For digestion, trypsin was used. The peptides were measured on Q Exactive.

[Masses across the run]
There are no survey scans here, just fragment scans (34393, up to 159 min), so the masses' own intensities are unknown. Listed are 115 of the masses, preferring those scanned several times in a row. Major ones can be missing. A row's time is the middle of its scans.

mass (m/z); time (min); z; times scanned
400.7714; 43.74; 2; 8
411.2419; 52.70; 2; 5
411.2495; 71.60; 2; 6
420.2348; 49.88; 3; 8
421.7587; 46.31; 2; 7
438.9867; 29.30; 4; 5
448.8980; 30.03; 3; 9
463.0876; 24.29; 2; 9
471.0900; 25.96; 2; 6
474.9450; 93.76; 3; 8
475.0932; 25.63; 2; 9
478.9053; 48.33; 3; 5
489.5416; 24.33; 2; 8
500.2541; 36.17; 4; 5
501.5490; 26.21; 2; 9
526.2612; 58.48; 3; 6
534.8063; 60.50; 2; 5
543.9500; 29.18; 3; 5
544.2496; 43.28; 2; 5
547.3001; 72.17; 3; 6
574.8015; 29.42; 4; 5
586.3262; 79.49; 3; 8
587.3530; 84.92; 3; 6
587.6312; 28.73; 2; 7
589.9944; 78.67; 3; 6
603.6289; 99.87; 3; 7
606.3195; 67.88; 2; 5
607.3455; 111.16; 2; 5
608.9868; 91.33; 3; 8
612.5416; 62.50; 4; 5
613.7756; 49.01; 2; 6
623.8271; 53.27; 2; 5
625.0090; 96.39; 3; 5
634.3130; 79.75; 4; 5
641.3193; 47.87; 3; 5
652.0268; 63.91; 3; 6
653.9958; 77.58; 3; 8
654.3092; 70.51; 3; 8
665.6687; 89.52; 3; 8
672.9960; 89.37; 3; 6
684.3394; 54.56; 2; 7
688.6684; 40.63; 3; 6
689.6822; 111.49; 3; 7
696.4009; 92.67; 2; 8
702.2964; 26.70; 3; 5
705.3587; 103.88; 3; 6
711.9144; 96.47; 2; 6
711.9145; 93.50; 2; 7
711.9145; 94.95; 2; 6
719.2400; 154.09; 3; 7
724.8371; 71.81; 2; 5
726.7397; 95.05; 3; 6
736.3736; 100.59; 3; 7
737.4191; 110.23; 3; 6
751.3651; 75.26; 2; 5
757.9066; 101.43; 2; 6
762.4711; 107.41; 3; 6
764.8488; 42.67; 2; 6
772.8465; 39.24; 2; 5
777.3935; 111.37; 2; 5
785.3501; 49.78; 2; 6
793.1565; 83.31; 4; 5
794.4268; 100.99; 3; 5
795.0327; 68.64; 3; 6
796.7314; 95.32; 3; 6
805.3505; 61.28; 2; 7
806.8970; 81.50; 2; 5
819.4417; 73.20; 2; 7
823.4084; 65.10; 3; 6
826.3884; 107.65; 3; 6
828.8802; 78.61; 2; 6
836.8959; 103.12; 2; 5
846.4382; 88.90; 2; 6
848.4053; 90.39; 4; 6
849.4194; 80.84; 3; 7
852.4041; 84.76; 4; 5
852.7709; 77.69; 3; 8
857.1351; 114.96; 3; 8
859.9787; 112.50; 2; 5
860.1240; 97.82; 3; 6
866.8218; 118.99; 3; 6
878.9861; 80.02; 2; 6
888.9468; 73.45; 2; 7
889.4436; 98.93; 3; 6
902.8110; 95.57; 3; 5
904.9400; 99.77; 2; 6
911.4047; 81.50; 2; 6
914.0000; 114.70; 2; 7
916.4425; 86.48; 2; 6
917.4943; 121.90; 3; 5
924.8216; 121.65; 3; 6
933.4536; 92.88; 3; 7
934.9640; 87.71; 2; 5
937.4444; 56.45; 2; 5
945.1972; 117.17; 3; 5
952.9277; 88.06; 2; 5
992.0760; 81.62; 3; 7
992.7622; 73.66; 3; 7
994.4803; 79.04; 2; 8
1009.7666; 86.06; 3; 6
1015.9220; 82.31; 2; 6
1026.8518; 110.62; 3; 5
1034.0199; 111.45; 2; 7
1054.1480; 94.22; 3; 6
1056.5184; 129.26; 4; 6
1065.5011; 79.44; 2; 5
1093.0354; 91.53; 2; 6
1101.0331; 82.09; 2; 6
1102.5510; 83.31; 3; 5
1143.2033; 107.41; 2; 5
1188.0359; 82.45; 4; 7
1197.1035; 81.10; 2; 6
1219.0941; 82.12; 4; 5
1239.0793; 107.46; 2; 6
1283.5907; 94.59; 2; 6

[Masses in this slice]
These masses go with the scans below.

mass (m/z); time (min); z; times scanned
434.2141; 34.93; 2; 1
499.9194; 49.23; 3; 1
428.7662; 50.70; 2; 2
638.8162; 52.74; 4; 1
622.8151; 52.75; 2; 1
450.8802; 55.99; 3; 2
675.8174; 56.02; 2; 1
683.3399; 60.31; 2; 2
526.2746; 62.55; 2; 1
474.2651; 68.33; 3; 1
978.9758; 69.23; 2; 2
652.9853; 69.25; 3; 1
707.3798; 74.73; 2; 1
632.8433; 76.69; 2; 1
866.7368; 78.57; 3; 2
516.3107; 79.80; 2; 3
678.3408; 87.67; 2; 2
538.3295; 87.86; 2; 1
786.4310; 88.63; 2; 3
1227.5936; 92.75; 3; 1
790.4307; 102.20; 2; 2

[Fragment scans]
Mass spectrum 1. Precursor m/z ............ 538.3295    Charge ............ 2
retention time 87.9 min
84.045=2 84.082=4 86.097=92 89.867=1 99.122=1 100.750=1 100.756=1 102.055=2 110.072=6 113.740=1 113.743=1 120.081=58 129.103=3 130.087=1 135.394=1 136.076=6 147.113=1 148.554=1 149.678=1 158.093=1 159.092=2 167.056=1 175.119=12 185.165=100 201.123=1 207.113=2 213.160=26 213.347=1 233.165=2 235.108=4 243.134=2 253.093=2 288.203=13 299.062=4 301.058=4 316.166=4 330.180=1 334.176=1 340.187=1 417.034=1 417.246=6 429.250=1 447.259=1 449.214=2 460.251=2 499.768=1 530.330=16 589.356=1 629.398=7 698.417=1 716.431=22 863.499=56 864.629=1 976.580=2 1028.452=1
Peak annotations: 175.12 [y1]; 288.20 [y2]; 417.25 [y3]; 530.33 [y4]; 629.40 [y5]; 716.43 [y6]; 863.50 [y7]; 976.58 [y8]; 213.16 [b2]; 447.26 [b4]; 158.09 [y1-17]; 698.42 [y6-18]; 429.25 [b4-18]; 185.17 [a2]; 207.11 [int. FS-28]; 235.11 [int. FS]; 243.13 [int. LE]; 316.17 [int. FSV-18]; 334.18 [int. FSV]; 84.05 [immonium E-18]; 86.10 [immonium L/I]; 102.06 [immonium E]; 120.08 [immonium F]
Candidate peptides: {"VIFSVLELR": "99%"}

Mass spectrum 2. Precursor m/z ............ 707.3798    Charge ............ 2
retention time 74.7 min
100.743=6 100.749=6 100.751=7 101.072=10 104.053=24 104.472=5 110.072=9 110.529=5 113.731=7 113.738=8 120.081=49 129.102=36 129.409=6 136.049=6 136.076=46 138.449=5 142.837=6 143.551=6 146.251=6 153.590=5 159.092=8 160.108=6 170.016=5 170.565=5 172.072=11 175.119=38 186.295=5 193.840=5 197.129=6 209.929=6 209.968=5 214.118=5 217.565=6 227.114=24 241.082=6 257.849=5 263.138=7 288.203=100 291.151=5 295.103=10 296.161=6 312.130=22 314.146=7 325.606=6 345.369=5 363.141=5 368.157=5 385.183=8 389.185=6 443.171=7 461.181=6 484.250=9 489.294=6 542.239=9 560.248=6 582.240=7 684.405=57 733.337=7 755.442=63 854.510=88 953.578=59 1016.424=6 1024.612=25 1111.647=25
Peak annotations: 175.12 [y1]; 288.20 [y2]; 684.41 [y6]; 755.44 [y7]; 854.51 [y8]; 953.58 [y9]; 1024.61 [y10]; 1111.65 [y11]; 172.07 [b3]; 461.18 [b6]; 560.25 [b7]; 443.17 [b6-18]; 542.24 [b7-18]; 389.19 [int. MSAV]; 104.05 [immonium M]
Candidate peptides: {"GGGMSAVVAPIADIR": "99%"}

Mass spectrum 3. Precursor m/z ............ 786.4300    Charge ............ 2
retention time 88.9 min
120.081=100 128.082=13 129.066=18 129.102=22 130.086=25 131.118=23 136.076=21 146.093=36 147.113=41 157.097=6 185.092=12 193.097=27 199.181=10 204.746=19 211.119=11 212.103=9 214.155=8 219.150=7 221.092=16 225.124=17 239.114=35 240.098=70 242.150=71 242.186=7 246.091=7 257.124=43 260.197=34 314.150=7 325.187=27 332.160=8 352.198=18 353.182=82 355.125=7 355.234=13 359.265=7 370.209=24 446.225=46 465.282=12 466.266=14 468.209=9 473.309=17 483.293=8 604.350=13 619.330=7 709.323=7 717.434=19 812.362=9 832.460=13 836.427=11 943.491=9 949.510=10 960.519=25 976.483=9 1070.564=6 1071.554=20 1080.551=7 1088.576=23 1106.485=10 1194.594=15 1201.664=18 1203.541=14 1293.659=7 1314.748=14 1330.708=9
Peak annotations: 147.11 [y1]; 260.20 [y2]; 619.33 [y5]; 976.48 [y8]; 1330.71 [y11]; 242.15 [b2]; 355.23 [b3]; 483.29 [b4]; 129.10 [y1-18]; 130.09 [y1-17]; 242.19 [y2-18]; 1071.55 [y9-18]; 225.12 [b2-17]; 465.28 [b4-18]; 466.27 [b4-17]; 214.16 [a2]
Candidate peptides: {"LQIQLEDITEELK": "98%"}
Probably co-isolated: QQLLQQDLMNVLK [z=2] - 257.12 [b2]; 359.27 [y3]; 370.21 [b3]; 473.31 [y4]; 604.35 [y5]; 717.43 [y6]; 832.46 [y7]; 960.52 [y8]; 1088.58 [y9]; 1201.66 [y10]; 1314.75 [y11]

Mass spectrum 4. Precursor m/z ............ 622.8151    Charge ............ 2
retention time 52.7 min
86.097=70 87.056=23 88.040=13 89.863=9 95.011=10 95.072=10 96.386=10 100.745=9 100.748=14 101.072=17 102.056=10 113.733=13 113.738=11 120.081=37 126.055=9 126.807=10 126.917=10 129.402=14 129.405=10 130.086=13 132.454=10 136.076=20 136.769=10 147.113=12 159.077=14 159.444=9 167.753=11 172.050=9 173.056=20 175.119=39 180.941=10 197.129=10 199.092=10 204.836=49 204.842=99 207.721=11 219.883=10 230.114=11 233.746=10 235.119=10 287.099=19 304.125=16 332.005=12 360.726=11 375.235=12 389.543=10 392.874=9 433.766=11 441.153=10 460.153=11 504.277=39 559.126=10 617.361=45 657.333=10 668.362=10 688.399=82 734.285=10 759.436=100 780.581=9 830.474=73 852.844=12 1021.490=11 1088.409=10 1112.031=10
Peak annotations: 175.12 [y1]; 375.24 [y3]; 504.28 [y4]; 617.36 [y5]; 688.40 [y6]; 759.44 [y7]; 830.47 [y8]; 173.06 [b2]; 287.10 [b3]; 88.04 [a1]; 86.10 [immonium L/I]; 87.06 [immonium N]; 101.07 [immonium Q]; 102.06 [immonium E]
Candidate peptides: {"DGNQAAAIESLR": "99%"}

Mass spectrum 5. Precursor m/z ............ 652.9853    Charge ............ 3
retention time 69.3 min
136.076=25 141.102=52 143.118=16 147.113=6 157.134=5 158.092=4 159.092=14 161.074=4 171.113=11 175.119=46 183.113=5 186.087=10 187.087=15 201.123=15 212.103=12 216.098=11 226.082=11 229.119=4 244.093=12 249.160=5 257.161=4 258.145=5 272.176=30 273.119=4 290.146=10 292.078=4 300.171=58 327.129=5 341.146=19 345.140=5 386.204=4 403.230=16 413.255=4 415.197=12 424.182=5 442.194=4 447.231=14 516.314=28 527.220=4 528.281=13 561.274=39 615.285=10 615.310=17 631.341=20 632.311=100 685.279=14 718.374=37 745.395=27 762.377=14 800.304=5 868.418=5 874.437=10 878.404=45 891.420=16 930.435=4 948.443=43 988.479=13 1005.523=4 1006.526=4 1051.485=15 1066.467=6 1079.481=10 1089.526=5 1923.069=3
Peak annotations: 175.12 [y1]; 447.23 [y4]; 561.27 [y5]; 632.31 [y6]; 745.40 [y7]; 874.44 [y8]; 988.48 [y9]; 1089.53 [y10]; 300.17 [b2]; 413.26 [b3]; 528.28 [b4]; 868.42 [b7]; 158.09 [y1-17]; 615.29 [y6-17]; 272.18 [a2]; 273.12 [int. ANS]; 327.13 [int. DPN]; 341.15 [int. PNE]; 345.14 [int. NET]; 415.20 [int. WLD]; 442.19 [int. PNET]; 685.28 [int. PNETNE]; 159.09 [immonium W]
Candidate peptides: {"IWLDPNETNEIANANSR": "99%"}
Probably co-isolated: VTREEFEGMC(+57.02)SDLLDR [z=3] - 201.12 [b2]; 290.15 [y2]; 403.23 [y3]; 516.31 [y4]; 615.31 [b5]; 631.34 [y5]; 718.37 [y6]; 762.38 [b6]; 878.40 [y7]; 891.42 [b7]; 948.44 [b8]; 1066.47 [y9]; 1079.48 [b9]

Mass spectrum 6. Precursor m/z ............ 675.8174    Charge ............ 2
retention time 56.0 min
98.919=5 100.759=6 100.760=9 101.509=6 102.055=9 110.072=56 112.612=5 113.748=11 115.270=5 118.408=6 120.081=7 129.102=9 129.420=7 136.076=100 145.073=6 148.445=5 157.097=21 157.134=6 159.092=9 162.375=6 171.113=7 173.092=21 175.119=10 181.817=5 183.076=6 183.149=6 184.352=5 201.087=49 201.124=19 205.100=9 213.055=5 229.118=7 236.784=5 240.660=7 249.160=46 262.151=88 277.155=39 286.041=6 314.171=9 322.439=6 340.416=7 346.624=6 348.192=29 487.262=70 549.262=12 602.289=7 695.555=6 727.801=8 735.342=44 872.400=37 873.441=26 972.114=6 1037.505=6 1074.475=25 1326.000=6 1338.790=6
Peak annotations: 175.12 [y1]; 262.15 [y2]; 549.26 [y5]; 735.34 [y6]; 872.40 [y7]; 1074.48 [y9]; 277.16 [b2]; 348.19 [b3]; 249.16 [a2]; 173.09 [int. AT]; 110.07 [immonium H]; 136.08 [immonium Y]; 159.09 [immonium W]
Candidate peptides: {"IYAMHWATDSR": "99%"}

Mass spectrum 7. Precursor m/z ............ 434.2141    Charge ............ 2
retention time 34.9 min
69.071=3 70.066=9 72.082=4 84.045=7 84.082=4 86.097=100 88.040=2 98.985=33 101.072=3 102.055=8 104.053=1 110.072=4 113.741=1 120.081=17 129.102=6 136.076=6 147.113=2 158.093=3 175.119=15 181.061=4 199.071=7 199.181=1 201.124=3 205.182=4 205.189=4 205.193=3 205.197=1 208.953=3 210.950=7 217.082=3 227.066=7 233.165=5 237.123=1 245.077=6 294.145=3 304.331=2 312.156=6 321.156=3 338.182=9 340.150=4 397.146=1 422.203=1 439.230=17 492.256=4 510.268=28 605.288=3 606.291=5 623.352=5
Peak annotations: 175.12 [y1]; 338.18 [y2]; 439.23 [y3]; 510.27 [y4]; 623.35 [y5]; 245.08 [b2]; 158.09 [y1-17]; 321.16 [y2-17]; 422.20 [y3-17]; 492.26 [y4-18]; 227.07 [b2-18]; 340.15 [b3-18]; 102.06 [a1]; 217.08 [a2]; 84.05 [immonium E-18]; 86.10 [immonium L/I]; 88.04 [immonium D]; 136.08 [immonium Y]
Candidate peptides: {"EDIATYR": "99%"}

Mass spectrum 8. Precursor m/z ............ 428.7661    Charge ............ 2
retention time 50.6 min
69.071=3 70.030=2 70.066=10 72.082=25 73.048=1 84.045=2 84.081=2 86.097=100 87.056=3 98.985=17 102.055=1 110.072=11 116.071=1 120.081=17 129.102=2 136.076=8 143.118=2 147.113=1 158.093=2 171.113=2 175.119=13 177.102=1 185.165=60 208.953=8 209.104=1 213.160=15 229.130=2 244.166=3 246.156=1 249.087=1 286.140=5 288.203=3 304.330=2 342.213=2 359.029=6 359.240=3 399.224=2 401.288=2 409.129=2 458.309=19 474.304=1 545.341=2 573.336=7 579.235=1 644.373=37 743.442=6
Peak annotations: 175.12 [y1]; 246.16 [y2]; 359.24 [y3]; 458.31 [y4]; 573.34 [y5]; 644.37 [y6]; 743.44 [y7]; 213.16 [b2]; 399.22 [b4]; 158.09 [y1-17]; 229.13 [y2-17]; 342.21 [y3-17]; 185.17 [a2]; 143.12 [int. VA-28]; 171.11 [int. VA]; 286.14 [int. VAD]; 72.08 [immonium V]; 86.10 [immonium L/I]
Candidate peptides: {"IVADVLAR": "99%"}

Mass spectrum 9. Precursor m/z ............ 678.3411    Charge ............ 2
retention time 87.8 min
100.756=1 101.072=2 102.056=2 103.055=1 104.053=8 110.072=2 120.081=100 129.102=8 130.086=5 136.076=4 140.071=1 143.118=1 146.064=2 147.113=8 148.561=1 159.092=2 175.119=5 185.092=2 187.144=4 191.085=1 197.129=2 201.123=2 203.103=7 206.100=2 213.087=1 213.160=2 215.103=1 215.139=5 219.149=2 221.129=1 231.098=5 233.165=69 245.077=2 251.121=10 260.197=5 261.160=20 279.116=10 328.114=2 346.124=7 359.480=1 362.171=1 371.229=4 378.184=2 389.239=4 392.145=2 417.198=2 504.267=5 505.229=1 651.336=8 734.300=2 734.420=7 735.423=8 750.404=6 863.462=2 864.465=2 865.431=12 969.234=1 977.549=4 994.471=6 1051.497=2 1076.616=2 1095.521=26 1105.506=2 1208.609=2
Peak annotations: 147.11 [y1]; 260.20 [y2]; 389.24 [y3]; 504.27 [y4]; 651.34 [y5]; 750.40 [y6]; 865.43 [y7]; 994.47 [y8]; 1095.52 [y9]; 1208.61 [y10]; 261.16 [b2]; 129.10 [y1-18]; 130.09 [y1-17]; 371.23 [y3-18]; 233.17 [a2]; 187.14 [int. LT-28]; 197.13 [int. LT-18]; 203.10 [int. TE-28]; 213.09 [int. TE-18]; 215.10 [int. DV]; 215.14 [int. LT]; 231.10 [int. TE]; 245.08 [int. ED]; 328.11 [int. TED-18]; 346.12 [int. TED]; 362.17 [int. DVF]; 392.15 [int. FDE]; 505.23 [int. FDEL]; 102.06 [immonium E]; 120.08 [immonium F]
Candidate peptides: {"FLTEDVFDELK": "99%"}

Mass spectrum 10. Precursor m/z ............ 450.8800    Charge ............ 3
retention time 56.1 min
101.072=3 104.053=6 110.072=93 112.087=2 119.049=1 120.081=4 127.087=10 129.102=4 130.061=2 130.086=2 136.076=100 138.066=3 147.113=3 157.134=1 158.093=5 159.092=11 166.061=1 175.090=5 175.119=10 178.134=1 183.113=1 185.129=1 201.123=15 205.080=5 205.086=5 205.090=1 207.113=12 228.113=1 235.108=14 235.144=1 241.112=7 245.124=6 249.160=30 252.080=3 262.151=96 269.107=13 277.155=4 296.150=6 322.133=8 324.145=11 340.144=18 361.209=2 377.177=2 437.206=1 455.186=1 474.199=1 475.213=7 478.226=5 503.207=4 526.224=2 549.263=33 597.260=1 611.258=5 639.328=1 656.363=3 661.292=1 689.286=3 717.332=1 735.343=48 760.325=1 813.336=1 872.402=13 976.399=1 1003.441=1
Same neutral mass as scan 6, at another charge and at about the same time. Recurring here: that scan's b2, y1, y2, y5, y6 and y7.
Peak annotations: 175.12 [y1]; 262.15 [y2]; 377.18 [y3]; 478.23 [y4]; 549.26 [y5]; 735.34 [y6]; 872.40 [y7]; 1003.44 [y8]; 277.16 [b2]; 437.21 [b7^2+]; 158.09 [y1-17]; 245.12 [y2-17]; 717.33 [y6-18]; 249.16 [a2]; 207.11 [int. YA-28]; 235.11 [int. YA]; 241.11 [int. MH-28]; 269.11 [int. MH]; 296.15 [int. HW-28]; 324.15 [int. HW]; 340.14 [int. AMH]; 455.19 [int. MHW]; 474.20 [int. WATD]; 503.21 [int. YAMH]; 526.22 [int. AMHW]; 104.05 [immonium M]; 110.07 [immonium H]; 112.09 [immonium R-17]; 136.08 [immonium Y]; 159.09 [immonium W]
Candidate peptides: {"IYAMHWATDSR": "99%"}

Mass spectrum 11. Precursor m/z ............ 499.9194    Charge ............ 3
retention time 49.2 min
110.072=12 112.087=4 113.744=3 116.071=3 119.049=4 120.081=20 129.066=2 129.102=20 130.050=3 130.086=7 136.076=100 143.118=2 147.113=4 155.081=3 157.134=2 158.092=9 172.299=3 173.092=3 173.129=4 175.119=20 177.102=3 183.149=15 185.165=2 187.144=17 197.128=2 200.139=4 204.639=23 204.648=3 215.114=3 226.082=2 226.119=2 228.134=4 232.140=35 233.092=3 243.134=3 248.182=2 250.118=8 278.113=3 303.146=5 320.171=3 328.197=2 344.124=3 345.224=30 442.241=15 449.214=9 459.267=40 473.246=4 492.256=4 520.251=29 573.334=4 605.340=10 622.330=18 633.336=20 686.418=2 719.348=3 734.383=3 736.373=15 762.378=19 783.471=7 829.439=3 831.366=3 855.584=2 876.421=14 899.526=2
Peak annotations: 175.12 [y1]; 232.14 [y2]; 345.22 [y3]; 459.27 [y4]; 622.33 [y5]; 736.37 [y6]; 320.17 [b2]; 449.21 [b3]; 520.25 [b4]; 633.34 [b5]; 762.38 [b6]; 876.42 [b7]; 158.09 [y1-17]; 215.11 [y2-17]; 328.20 [y3-17]; 442.24 [y4-17]; 719.35 [y6-17]; 303.15 [b2-17]; 492.26 [a4]; 605.34 [a5]; 734.38 [a6]; 200.14 [int. NI-28]; 228.13 [int. NI]; 243.13 [int. LE]; 250.12 [int. NY-28]; 278.11 [int. NY]; 112.09 [immonium R-17]; 136.08 [immonium Y]
Candidate peptides: {"YREALENYNIGR": "99%"}

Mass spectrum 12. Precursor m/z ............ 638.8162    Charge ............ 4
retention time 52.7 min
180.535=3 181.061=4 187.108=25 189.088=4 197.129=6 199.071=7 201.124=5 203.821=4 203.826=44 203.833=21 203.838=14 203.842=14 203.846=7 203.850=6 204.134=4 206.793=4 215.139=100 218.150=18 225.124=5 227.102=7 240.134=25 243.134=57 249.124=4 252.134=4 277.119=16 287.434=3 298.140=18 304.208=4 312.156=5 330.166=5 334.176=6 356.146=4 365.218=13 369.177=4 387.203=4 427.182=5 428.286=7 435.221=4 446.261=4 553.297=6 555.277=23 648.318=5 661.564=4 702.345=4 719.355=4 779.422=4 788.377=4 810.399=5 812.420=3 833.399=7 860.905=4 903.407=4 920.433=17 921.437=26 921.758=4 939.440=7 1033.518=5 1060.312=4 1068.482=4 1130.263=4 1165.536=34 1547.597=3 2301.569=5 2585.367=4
Peak annotations: 218.15 [y2]; 365.22 [y3]; 553.30 [y5]; 810.40 [y7]; 939.44 [y8]; 1068.48 [y9]; 1165.54 [y10]; 243.13 [b2]; 330.17 [b3]; 201.12 [y2-17]; 921.44 [y8-18]; 225.12 [b2-18]; 312.16 [b3-18]; 215.14 [a2]; 187.11 [int. SV]; 189.09 [int. ST]; 227.10 [int. PE]; 249.12 [int. TF]; 277.12 [int. FE]; 298.14 [int. PAE]; 334.18 [int. SVF]; 356.15 [int. PEE]; 427.18 [int. PAEE]; 555.28 [int. PAEEK]
Candidate peptides: {"IESVFEKPAEEKPEEEQSTFAK": "90%"}

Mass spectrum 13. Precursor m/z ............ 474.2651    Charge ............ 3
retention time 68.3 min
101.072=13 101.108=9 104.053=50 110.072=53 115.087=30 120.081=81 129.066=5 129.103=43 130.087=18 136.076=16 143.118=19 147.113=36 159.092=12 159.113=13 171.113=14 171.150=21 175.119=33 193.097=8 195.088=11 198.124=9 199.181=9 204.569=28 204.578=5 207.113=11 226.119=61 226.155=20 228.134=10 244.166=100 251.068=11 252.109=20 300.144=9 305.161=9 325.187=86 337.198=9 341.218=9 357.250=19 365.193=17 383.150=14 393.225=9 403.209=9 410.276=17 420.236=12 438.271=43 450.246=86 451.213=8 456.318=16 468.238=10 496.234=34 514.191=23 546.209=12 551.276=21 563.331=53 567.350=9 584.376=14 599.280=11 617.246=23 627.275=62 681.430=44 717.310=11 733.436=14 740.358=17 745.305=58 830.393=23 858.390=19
Peak annotations: 147.11 [y1]; 244.17 [y2]; 357.25 [y3]; 456.32 [y4]; 584.38 [y5]; 681.43 [y6]; 341.22 [y6^2+]; 171.11 [b2]; 228.13 [b3]; 365.19 [b4]; 496.23 [b5]; 627.28 [b6]; 740.36 [b7]; 129.10 [y1-18]; 130.09 [y1-17]; 226.16 [y2-18]; 567.35 [y5-17]; 143.12 [a2]; 337.20 [a4]; 468.24 [a5]; 599.28 [a6]; 252.11 [int. GGH]; 325.19 [int. PQV]; 383.15 [int. GGHM]; 438.27 [int. IPQV]; 101.07 [immonium Q]; 101.11 [immonium K]; 104.05 [immonium M]; 110.07 [immonium H]
Candidate peptides: {"LGGHMMIPQVLPK": "99%"}

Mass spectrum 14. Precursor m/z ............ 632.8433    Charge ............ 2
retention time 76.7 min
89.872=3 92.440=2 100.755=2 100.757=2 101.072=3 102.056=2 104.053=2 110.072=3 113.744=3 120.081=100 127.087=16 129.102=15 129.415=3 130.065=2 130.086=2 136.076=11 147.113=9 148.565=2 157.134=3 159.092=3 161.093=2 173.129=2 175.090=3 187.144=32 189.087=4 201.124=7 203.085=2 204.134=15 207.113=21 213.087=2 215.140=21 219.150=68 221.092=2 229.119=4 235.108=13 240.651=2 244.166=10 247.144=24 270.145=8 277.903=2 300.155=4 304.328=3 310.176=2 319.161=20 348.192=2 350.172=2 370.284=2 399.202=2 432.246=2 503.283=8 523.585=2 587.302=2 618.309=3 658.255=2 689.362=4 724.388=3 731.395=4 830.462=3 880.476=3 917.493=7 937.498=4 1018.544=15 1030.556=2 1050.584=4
Peak annotations: 147.11 [y1]; 204.13 [y2]; 319.16 [y3]; 432.25 [y4]; 503.28 [y5]; 618.31 [y6]; 731.40 [y7]; 830.46 [y8]; 917.49 [y9]; 1018.54 [y10]; 247.14 [b2]; 348.19 [b3]; 129.10 [y1-18]; 130.09 [y1-17]; 219.15 [a2]; 161.09 [int. TS-28]; 173.13 [int. VT-28]; 189.09 [int. TS]; 201.12 [int. VT]; 229.12 [int. LD]; 300.16 [int. LDA]; 120.08 [immonium F]
Candidate peptides: {"FVTSVLDALN(+0.98)GK": "99%"}

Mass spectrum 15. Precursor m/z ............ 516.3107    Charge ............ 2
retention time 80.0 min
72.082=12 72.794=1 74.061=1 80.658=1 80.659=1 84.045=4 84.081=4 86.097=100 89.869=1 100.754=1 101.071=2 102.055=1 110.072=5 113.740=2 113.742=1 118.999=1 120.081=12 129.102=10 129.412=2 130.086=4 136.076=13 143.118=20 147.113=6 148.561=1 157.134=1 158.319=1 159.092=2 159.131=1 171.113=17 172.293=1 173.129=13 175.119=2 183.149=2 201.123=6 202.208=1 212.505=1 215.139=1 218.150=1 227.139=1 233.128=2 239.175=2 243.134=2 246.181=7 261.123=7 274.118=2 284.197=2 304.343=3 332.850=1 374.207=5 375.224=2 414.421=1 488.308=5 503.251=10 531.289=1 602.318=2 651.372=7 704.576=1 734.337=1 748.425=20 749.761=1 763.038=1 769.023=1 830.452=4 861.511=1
Peak annotations: 147.11 [y1]; 246.18 [y2]; 375.22 [y3]; 488.31 [y4]; 651.37 [y5]; 748.43 [y6]; 861.51 [y7]; 171.11 [b2]; 284.20 [b3]; 129.10 [y1-18]; 130.09 [y1-17]; 143.12 [a2]; 215.14 [int. LE-28]; 233.13 [int. PY-28]; 243.13 [int. LE]; 261.12 [int. PY]; 374.21 [int. LPY]; 503.25 [int. PYLE]; 602.32 [int. PYLEV]; 72.08 [immonium V]; 84.05 [immonium E-18]; 84.08 [immonium K-17]; 86.10 [immonium L/I]; 102.06 [immonium E]; 136.08 [immonium Y]
Candidate peptides: {"GLLPYLEVK": "99%"}

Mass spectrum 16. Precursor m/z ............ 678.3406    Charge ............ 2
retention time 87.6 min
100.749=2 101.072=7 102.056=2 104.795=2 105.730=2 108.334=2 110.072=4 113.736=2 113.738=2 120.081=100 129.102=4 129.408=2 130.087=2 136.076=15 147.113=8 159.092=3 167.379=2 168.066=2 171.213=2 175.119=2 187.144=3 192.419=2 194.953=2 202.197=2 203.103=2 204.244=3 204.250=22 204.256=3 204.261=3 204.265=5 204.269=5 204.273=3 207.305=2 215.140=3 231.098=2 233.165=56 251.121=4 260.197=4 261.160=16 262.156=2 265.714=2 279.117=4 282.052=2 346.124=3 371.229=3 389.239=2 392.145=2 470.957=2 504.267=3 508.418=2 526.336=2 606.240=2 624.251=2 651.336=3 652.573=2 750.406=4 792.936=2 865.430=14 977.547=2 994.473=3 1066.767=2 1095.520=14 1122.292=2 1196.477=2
The same precursor as scan 9 and at about the same time. The peaks in common include that scan's y2, y3, y4, y5, y6, y7, y8 and y9.
Peak annotations: 147.11 [y1]; 260.20 [y2]; 389.24 [y3]; 504.27 [y4]; 651.34 [y5]; 750.41 [y6]; 865.43 [y7]; 994.47 [y8]; 1095.52 [y9]; 261.16 [b2]; 129.10 [y1-18]; 130.09 [y1-17]; 371.23 [y3-18]; 233.17 [a2]; 187.14 [int. LT-28]; 203.10 [int. TE-28]; 215.14 [int. LT]; 231.10 [int. TE]; 346.12 [int. TED]; 392.15 [int. FDE]; 102.06 [immonium E]; 120.08 [immonium F]
Candidate peptides: {"FLTEDVFDELK": "99%"}

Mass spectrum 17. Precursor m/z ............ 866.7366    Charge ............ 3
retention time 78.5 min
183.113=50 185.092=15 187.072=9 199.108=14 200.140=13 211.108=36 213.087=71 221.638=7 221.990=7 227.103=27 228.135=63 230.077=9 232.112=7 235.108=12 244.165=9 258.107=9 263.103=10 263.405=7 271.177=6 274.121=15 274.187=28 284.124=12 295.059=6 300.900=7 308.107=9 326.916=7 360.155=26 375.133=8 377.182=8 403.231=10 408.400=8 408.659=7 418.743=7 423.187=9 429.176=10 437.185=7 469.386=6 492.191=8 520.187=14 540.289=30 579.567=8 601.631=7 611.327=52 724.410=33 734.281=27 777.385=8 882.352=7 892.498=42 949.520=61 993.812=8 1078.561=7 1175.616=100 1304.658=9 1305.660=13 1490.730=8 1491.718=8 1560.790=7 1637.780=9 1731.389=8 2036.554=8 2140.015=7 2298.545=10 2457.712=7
Peak annotations: 274.19 [y2]; 403.23 [y3]; 540.29 [y4]; 611.33 [y5]; 724.41 [y6]; 892.50 [y8]; 949.52 [y9]; 1078.56 [y10]; 1175.62 [y11]; 1304.66 [y12]; 1490.73 [y14]; 1637.78 [y15]; 228.14 [b2]; 211.11 [b2-17]; 423.19 [b4-17]; 200.14 [a2]; 185.09 [int. PD-28]; 187.07 [int. GE]; 199.11 [int. EP-28]; 213.09 [int. PD]; 227.10 [int. EP]; 235.11 [int. DF-28]; 263.10 [int. DF]; 284.12 [int. PEG]; 308.11 [int. FC(+57.02)]; 360.16 [int. PDF]; 375.13 [int. C(+57.02)VD]; 520.19 [int. PDFC(+57.02)]; 734.28 [int. PDFC(+57.02)VD]; 1305.66 [y12 isotope]
Candidate peptides: {"LNPDFC(+57.02)VDFGEEPEGPALAHEVR": "99%"}

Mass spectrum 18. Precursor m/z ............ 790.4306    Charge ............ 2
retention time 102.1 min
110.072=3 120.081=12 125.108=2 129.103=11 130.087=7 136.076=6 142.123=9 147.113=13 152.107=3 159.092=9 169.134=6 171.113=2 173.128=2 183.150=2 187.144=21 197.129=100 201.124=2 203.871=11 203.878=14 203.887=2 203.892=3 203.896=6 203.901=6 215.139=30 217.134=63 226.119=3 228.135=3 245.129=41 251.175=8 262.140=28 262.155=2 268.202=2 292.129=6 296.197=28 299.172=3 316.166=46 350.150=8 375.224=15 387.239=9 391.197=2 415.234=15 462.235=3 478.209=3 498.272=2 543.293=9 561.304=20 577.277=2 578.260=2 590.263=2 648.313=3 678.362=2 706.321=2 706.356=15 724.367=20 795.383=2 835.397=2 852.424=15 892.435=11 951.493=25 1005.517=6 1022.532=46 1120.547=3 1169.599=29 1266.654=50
Peak annotations: 147.11 [y1]; 262.14 [y2]; 375.22 [y3]; 561.30 [y4]; 724.37 [y5]; 852.42 [y6]; 951.49 [y7]; 1022.53 [y8]; 1169.60 [y9]; 1266.65 [y10]; 215.14 [b2]; 129.10 [y1-18]; 130.09 [y1-17]; 543.29 [y4-18]; 706.36 [y5-18]; 835.40 [y6-17]; 197.13 [b2-18]; 296.20 [b3-18]; 187.14 [a2]; 171.11 [int. AV]; 173.13 [int. TV-28]; 201.12 [int. TV]; 217.13 [int. PF-28]; 228.14 [int. VQ]; 245.13 [int. PF]; 292.13 [int. QY]; 299.17 [int. AVQ]; 316.17 [int. PFA]; 350.15 [int. YW]; 391.20 [int. VQY]; 415.23 [int. VPFA]; 462.24 [int. AVQY]; 478.21 [int. QYW]; 577.28 [int. VQYW]; 578.26 [int. YWID]; 120.08 [immonium F]; 136.08 [immonium Y]; 159.09 [immonium W]
Candidate peptides: {"LTVPFAVQYWIDK": "99%"}

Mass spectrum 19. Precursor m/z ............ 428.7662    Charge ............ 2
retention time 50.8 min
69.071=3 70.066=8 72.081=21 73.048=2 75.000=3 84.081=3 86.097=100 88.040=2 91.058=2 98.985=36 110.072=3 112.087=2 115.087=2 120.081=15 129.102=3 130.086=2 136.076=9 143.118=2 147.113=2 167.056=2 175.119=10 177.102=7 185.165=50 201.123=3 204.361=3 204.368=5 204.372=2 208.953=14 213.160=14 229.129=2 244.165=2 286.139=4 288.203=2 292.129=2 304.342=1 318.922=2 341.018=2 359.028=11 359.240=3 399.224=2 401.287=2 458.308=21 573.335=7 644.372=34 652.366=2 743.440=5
The same precursor as scan 8 and at about the same time. The peaks in common include that scan's b2, b4, y1, y3, y4, y5, y6 and y7.
Peak annotations: 175.12 [y1]; 359.24 [y3]; 458.31 [y4]; 573.34 [y5]; 644.37 [y6]; 743.44 [y7]; 213.16 [b2]; 399.22 [b4]; 229.13 [y2-17]; 185.17 [a2]; 286.14 [int. VAD]; 72.08 [immonium V]; 86.10 [immonium L/I]; 88.04 [immonium D]; 112.09 [immonium R-17]
Candidate peptides: {"IVADVLAR": "95%"}

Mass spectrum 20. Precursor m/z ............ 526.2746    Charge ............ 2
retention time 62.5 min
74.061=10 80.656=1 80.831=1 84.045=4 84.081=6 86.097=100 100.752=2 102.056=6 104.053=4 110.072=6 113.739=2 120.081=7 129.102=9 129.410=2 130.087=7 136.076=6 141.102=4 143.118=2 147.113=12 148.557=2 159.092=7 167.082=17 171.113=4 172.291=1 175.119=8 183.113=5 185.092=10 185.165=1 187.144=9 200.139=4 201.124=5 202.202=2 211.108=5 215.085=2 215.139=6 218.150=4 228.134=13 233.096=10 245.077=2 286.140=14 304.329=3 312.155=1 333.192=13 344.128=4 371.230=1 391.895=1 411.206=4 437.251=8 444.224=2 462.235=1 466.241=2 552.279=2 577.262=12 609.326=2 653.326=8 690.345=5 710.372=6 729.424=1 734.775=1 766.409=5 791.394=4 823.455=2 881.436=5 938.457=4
Peak annotations: 175.12 [y1]; 437.25 [y3]; 552.28 [y4]; 653.33 [y5]; 766.41 [y6]; 881.44 [y7]; 938.46 [y8]; 171.11 [b2]; 286.14 [b3]; 143.12 [a2]; 74.06 [immonium T]; 86.10 [immonium L/I]; 136.08 [immonium Y]
Candidate peptides: {"LGDLTDYVR": "99%"}

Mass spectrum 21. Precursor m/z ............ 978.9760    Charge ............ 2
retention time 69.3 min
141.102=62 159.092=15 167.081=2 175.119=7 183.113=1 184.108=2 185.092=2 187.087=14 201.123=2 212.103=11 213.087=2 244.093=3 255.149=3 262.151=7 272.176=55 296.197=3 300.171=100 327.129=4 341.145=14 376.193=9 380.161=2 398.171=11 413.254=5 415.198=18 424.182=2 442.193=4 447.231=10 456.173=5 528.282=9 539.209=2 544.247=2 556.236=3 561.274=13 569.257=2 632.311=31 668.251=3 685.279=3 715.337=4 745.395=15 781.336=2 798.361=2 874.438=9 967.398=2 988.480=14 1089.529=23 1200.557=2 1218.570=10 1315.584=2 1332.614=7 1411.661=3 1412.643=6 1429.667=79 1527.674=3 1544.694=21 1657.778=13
The same neutral mass as scan 5, in a different charge state and at about the same time. Recurring here: scan 5's y1, y4, y5, y6, y7, y8, y9 and y10.
Peak annotations: 175.12 [y1]; 262.15 [y2]; 376.19 [y3]; 447.23 [y4]; 561.27 [y5]; 632.31 [y6]; 745.40 [y7]; 874.44 [y8]; 988.48 [y9]; 1089.53 [y10]; 1218.57 [y11]; 1332.61 [y12]; 1429.67 [y13]; 715.34 [y13^2+]; 1544.69 [y14]; 1657.78 [y15]; 300.17 [b2]; 413.25 [b3]; 528.28 [b4]; 544.25 [y5-17]; 1200.56 [y11-18]; 1315.58 [y12-17]; 1411.66 [y13-18]; 1412.64 [y13-17]; 1527.67 [y14-17]; 272.18 [a2]; 184.11 [int. PN-28]; 185.09 [int. DP-28]; 212.10 [int. PN]; 213.09 [int. DP]; 244.09 [int. NE]; 327.13 [int. DPN]; 341.15 [int. PNE]; 415.20 [int. WLD]; 442.19 [int. PNET]; 456.17 [int. DPNE]; 556.24 [int. PNETN]; 685.28 [int. PNETNE]; 159.09 [immonium W]
Candidate peptides: {"IWLDPNETNEIANANSR": "99%"}

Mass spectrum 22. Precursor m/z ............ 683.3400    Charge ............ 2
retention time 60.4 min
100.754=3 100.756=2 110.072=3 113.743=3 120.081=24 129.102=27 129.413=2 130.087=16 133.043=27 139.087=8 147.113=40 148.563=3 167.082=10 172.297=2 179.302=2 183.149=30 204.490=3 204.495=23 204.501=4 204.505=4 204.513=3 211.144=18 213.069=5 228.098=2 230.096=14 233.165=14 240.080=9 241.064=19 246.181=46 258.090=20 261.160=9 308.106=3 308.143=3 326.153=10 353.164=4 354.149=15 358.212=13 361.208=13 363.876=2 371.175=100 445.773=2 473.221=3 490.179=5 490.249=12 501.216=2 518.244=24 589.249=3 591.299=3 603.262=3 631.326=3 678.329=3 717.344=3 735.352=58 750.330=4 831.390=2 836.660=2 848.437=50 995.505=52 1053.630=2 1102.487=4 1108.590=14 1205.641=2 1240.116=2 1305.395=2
Peak annotations: 147.11 [y1]; 246.18 [y2]; 361.21 [y3]; 490.25 [y4]; 591.30 [y5]; 678.33 [y6]; 735.35 [y7]; 848.44 [y8]; 995.51 [y9]; 1108.59 [y10]; 1205.64 [y11]; 258.09 [b2]; 371.18 [b3]; 518.24 [b4]; 631.33 [b5]; 129.10 [y1-18]; 130.09 [y1-17]; 473.22 [y4-17]; 717.34 [y7-18]; 240.08 [b2-18]; 353.16 [b3-18]; 1102.49 [b10-18]; 133.04 [a1]; 230.10 [a2]; 183.15 [int. PI-28]; 211.14 [int. PI]; 233.17 [int. IF-28]; 261.16 [int. IF]; 358.21 [int. PIF]; 120.08 [immonium F]
Candidate peptides: {"C(+57.02)PIFIGSTEDVK": "99%"}

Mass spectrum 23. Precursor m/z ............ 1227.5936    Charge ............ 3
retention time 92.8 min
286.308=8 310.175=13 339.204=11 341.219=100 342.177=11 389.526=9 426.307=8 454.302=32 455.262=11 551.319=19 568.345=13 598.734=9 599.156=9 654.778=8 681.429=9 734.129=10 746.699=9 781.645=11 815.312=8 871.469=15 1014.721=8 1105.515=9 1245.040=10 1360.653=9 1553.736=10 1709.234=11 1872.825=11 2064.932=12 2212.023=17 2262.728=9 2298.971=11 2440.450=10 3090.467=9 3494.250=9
Peak annotations: 310.18 [y2]; 871.47 [y6]; 1105.52 [y17^2+]; 341.22 [b3]; 454.30 [b4]; 568.35 [b5]; 681.43 [b6]; 551.32 [b5-17]; 426.31 [a4]; 339.20 [int. PLQ]; 342.18 [int. NIN]; 455.26 [int. LNIN]
Candidate peptides: {"ILNINLGQEEEFAPLQGQC(+57.02)FEYTDREYLYK": "60%"}

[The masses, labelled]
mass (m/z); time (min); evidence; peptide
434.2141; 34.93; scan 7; EDIATYR
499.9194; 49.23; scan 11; YREALENYNIGR
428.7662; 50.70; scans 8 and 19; IVADVLAR
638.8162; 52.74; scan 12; IESVFEKPAEEKPEEEQSTFAK
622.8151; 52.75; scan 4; DGNQAAAIESLR
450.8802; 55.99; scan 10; IYAMHWATDSR
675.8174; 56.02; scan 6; IYAMHWATDSR
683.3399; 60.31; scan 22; C(+57.02)PIFIGSTEDVK
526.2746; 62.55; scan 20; LGDLTDYVR
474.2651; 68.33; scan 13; LGGHMMIPQVLPK
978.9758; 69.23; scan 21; IWLDPNETNEIANANSR
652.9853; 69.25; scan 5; IWLDPNETNEIANANSR
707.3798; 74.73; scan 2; GGGMSAVVAPIADIR
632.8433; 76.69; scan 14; FVTSVLDALN(+0.98)GK
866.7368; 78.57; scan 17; LNPDFC(+57.02)VDFGEEPEGPALAHEVR
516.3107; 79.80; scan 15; GLLPYLEVK
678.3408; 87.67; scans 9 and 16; FLTEDVFDELK
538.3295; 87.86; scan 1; VIFSVLELR
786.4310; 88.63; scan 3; LQIQLEDITEELK
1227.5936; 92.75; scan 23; ILNINLGQEEEFAPLQGQC(+57.02)FEYTDREYLYK (uncertain)
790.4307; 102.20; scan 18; LTVPFAVQYWIDK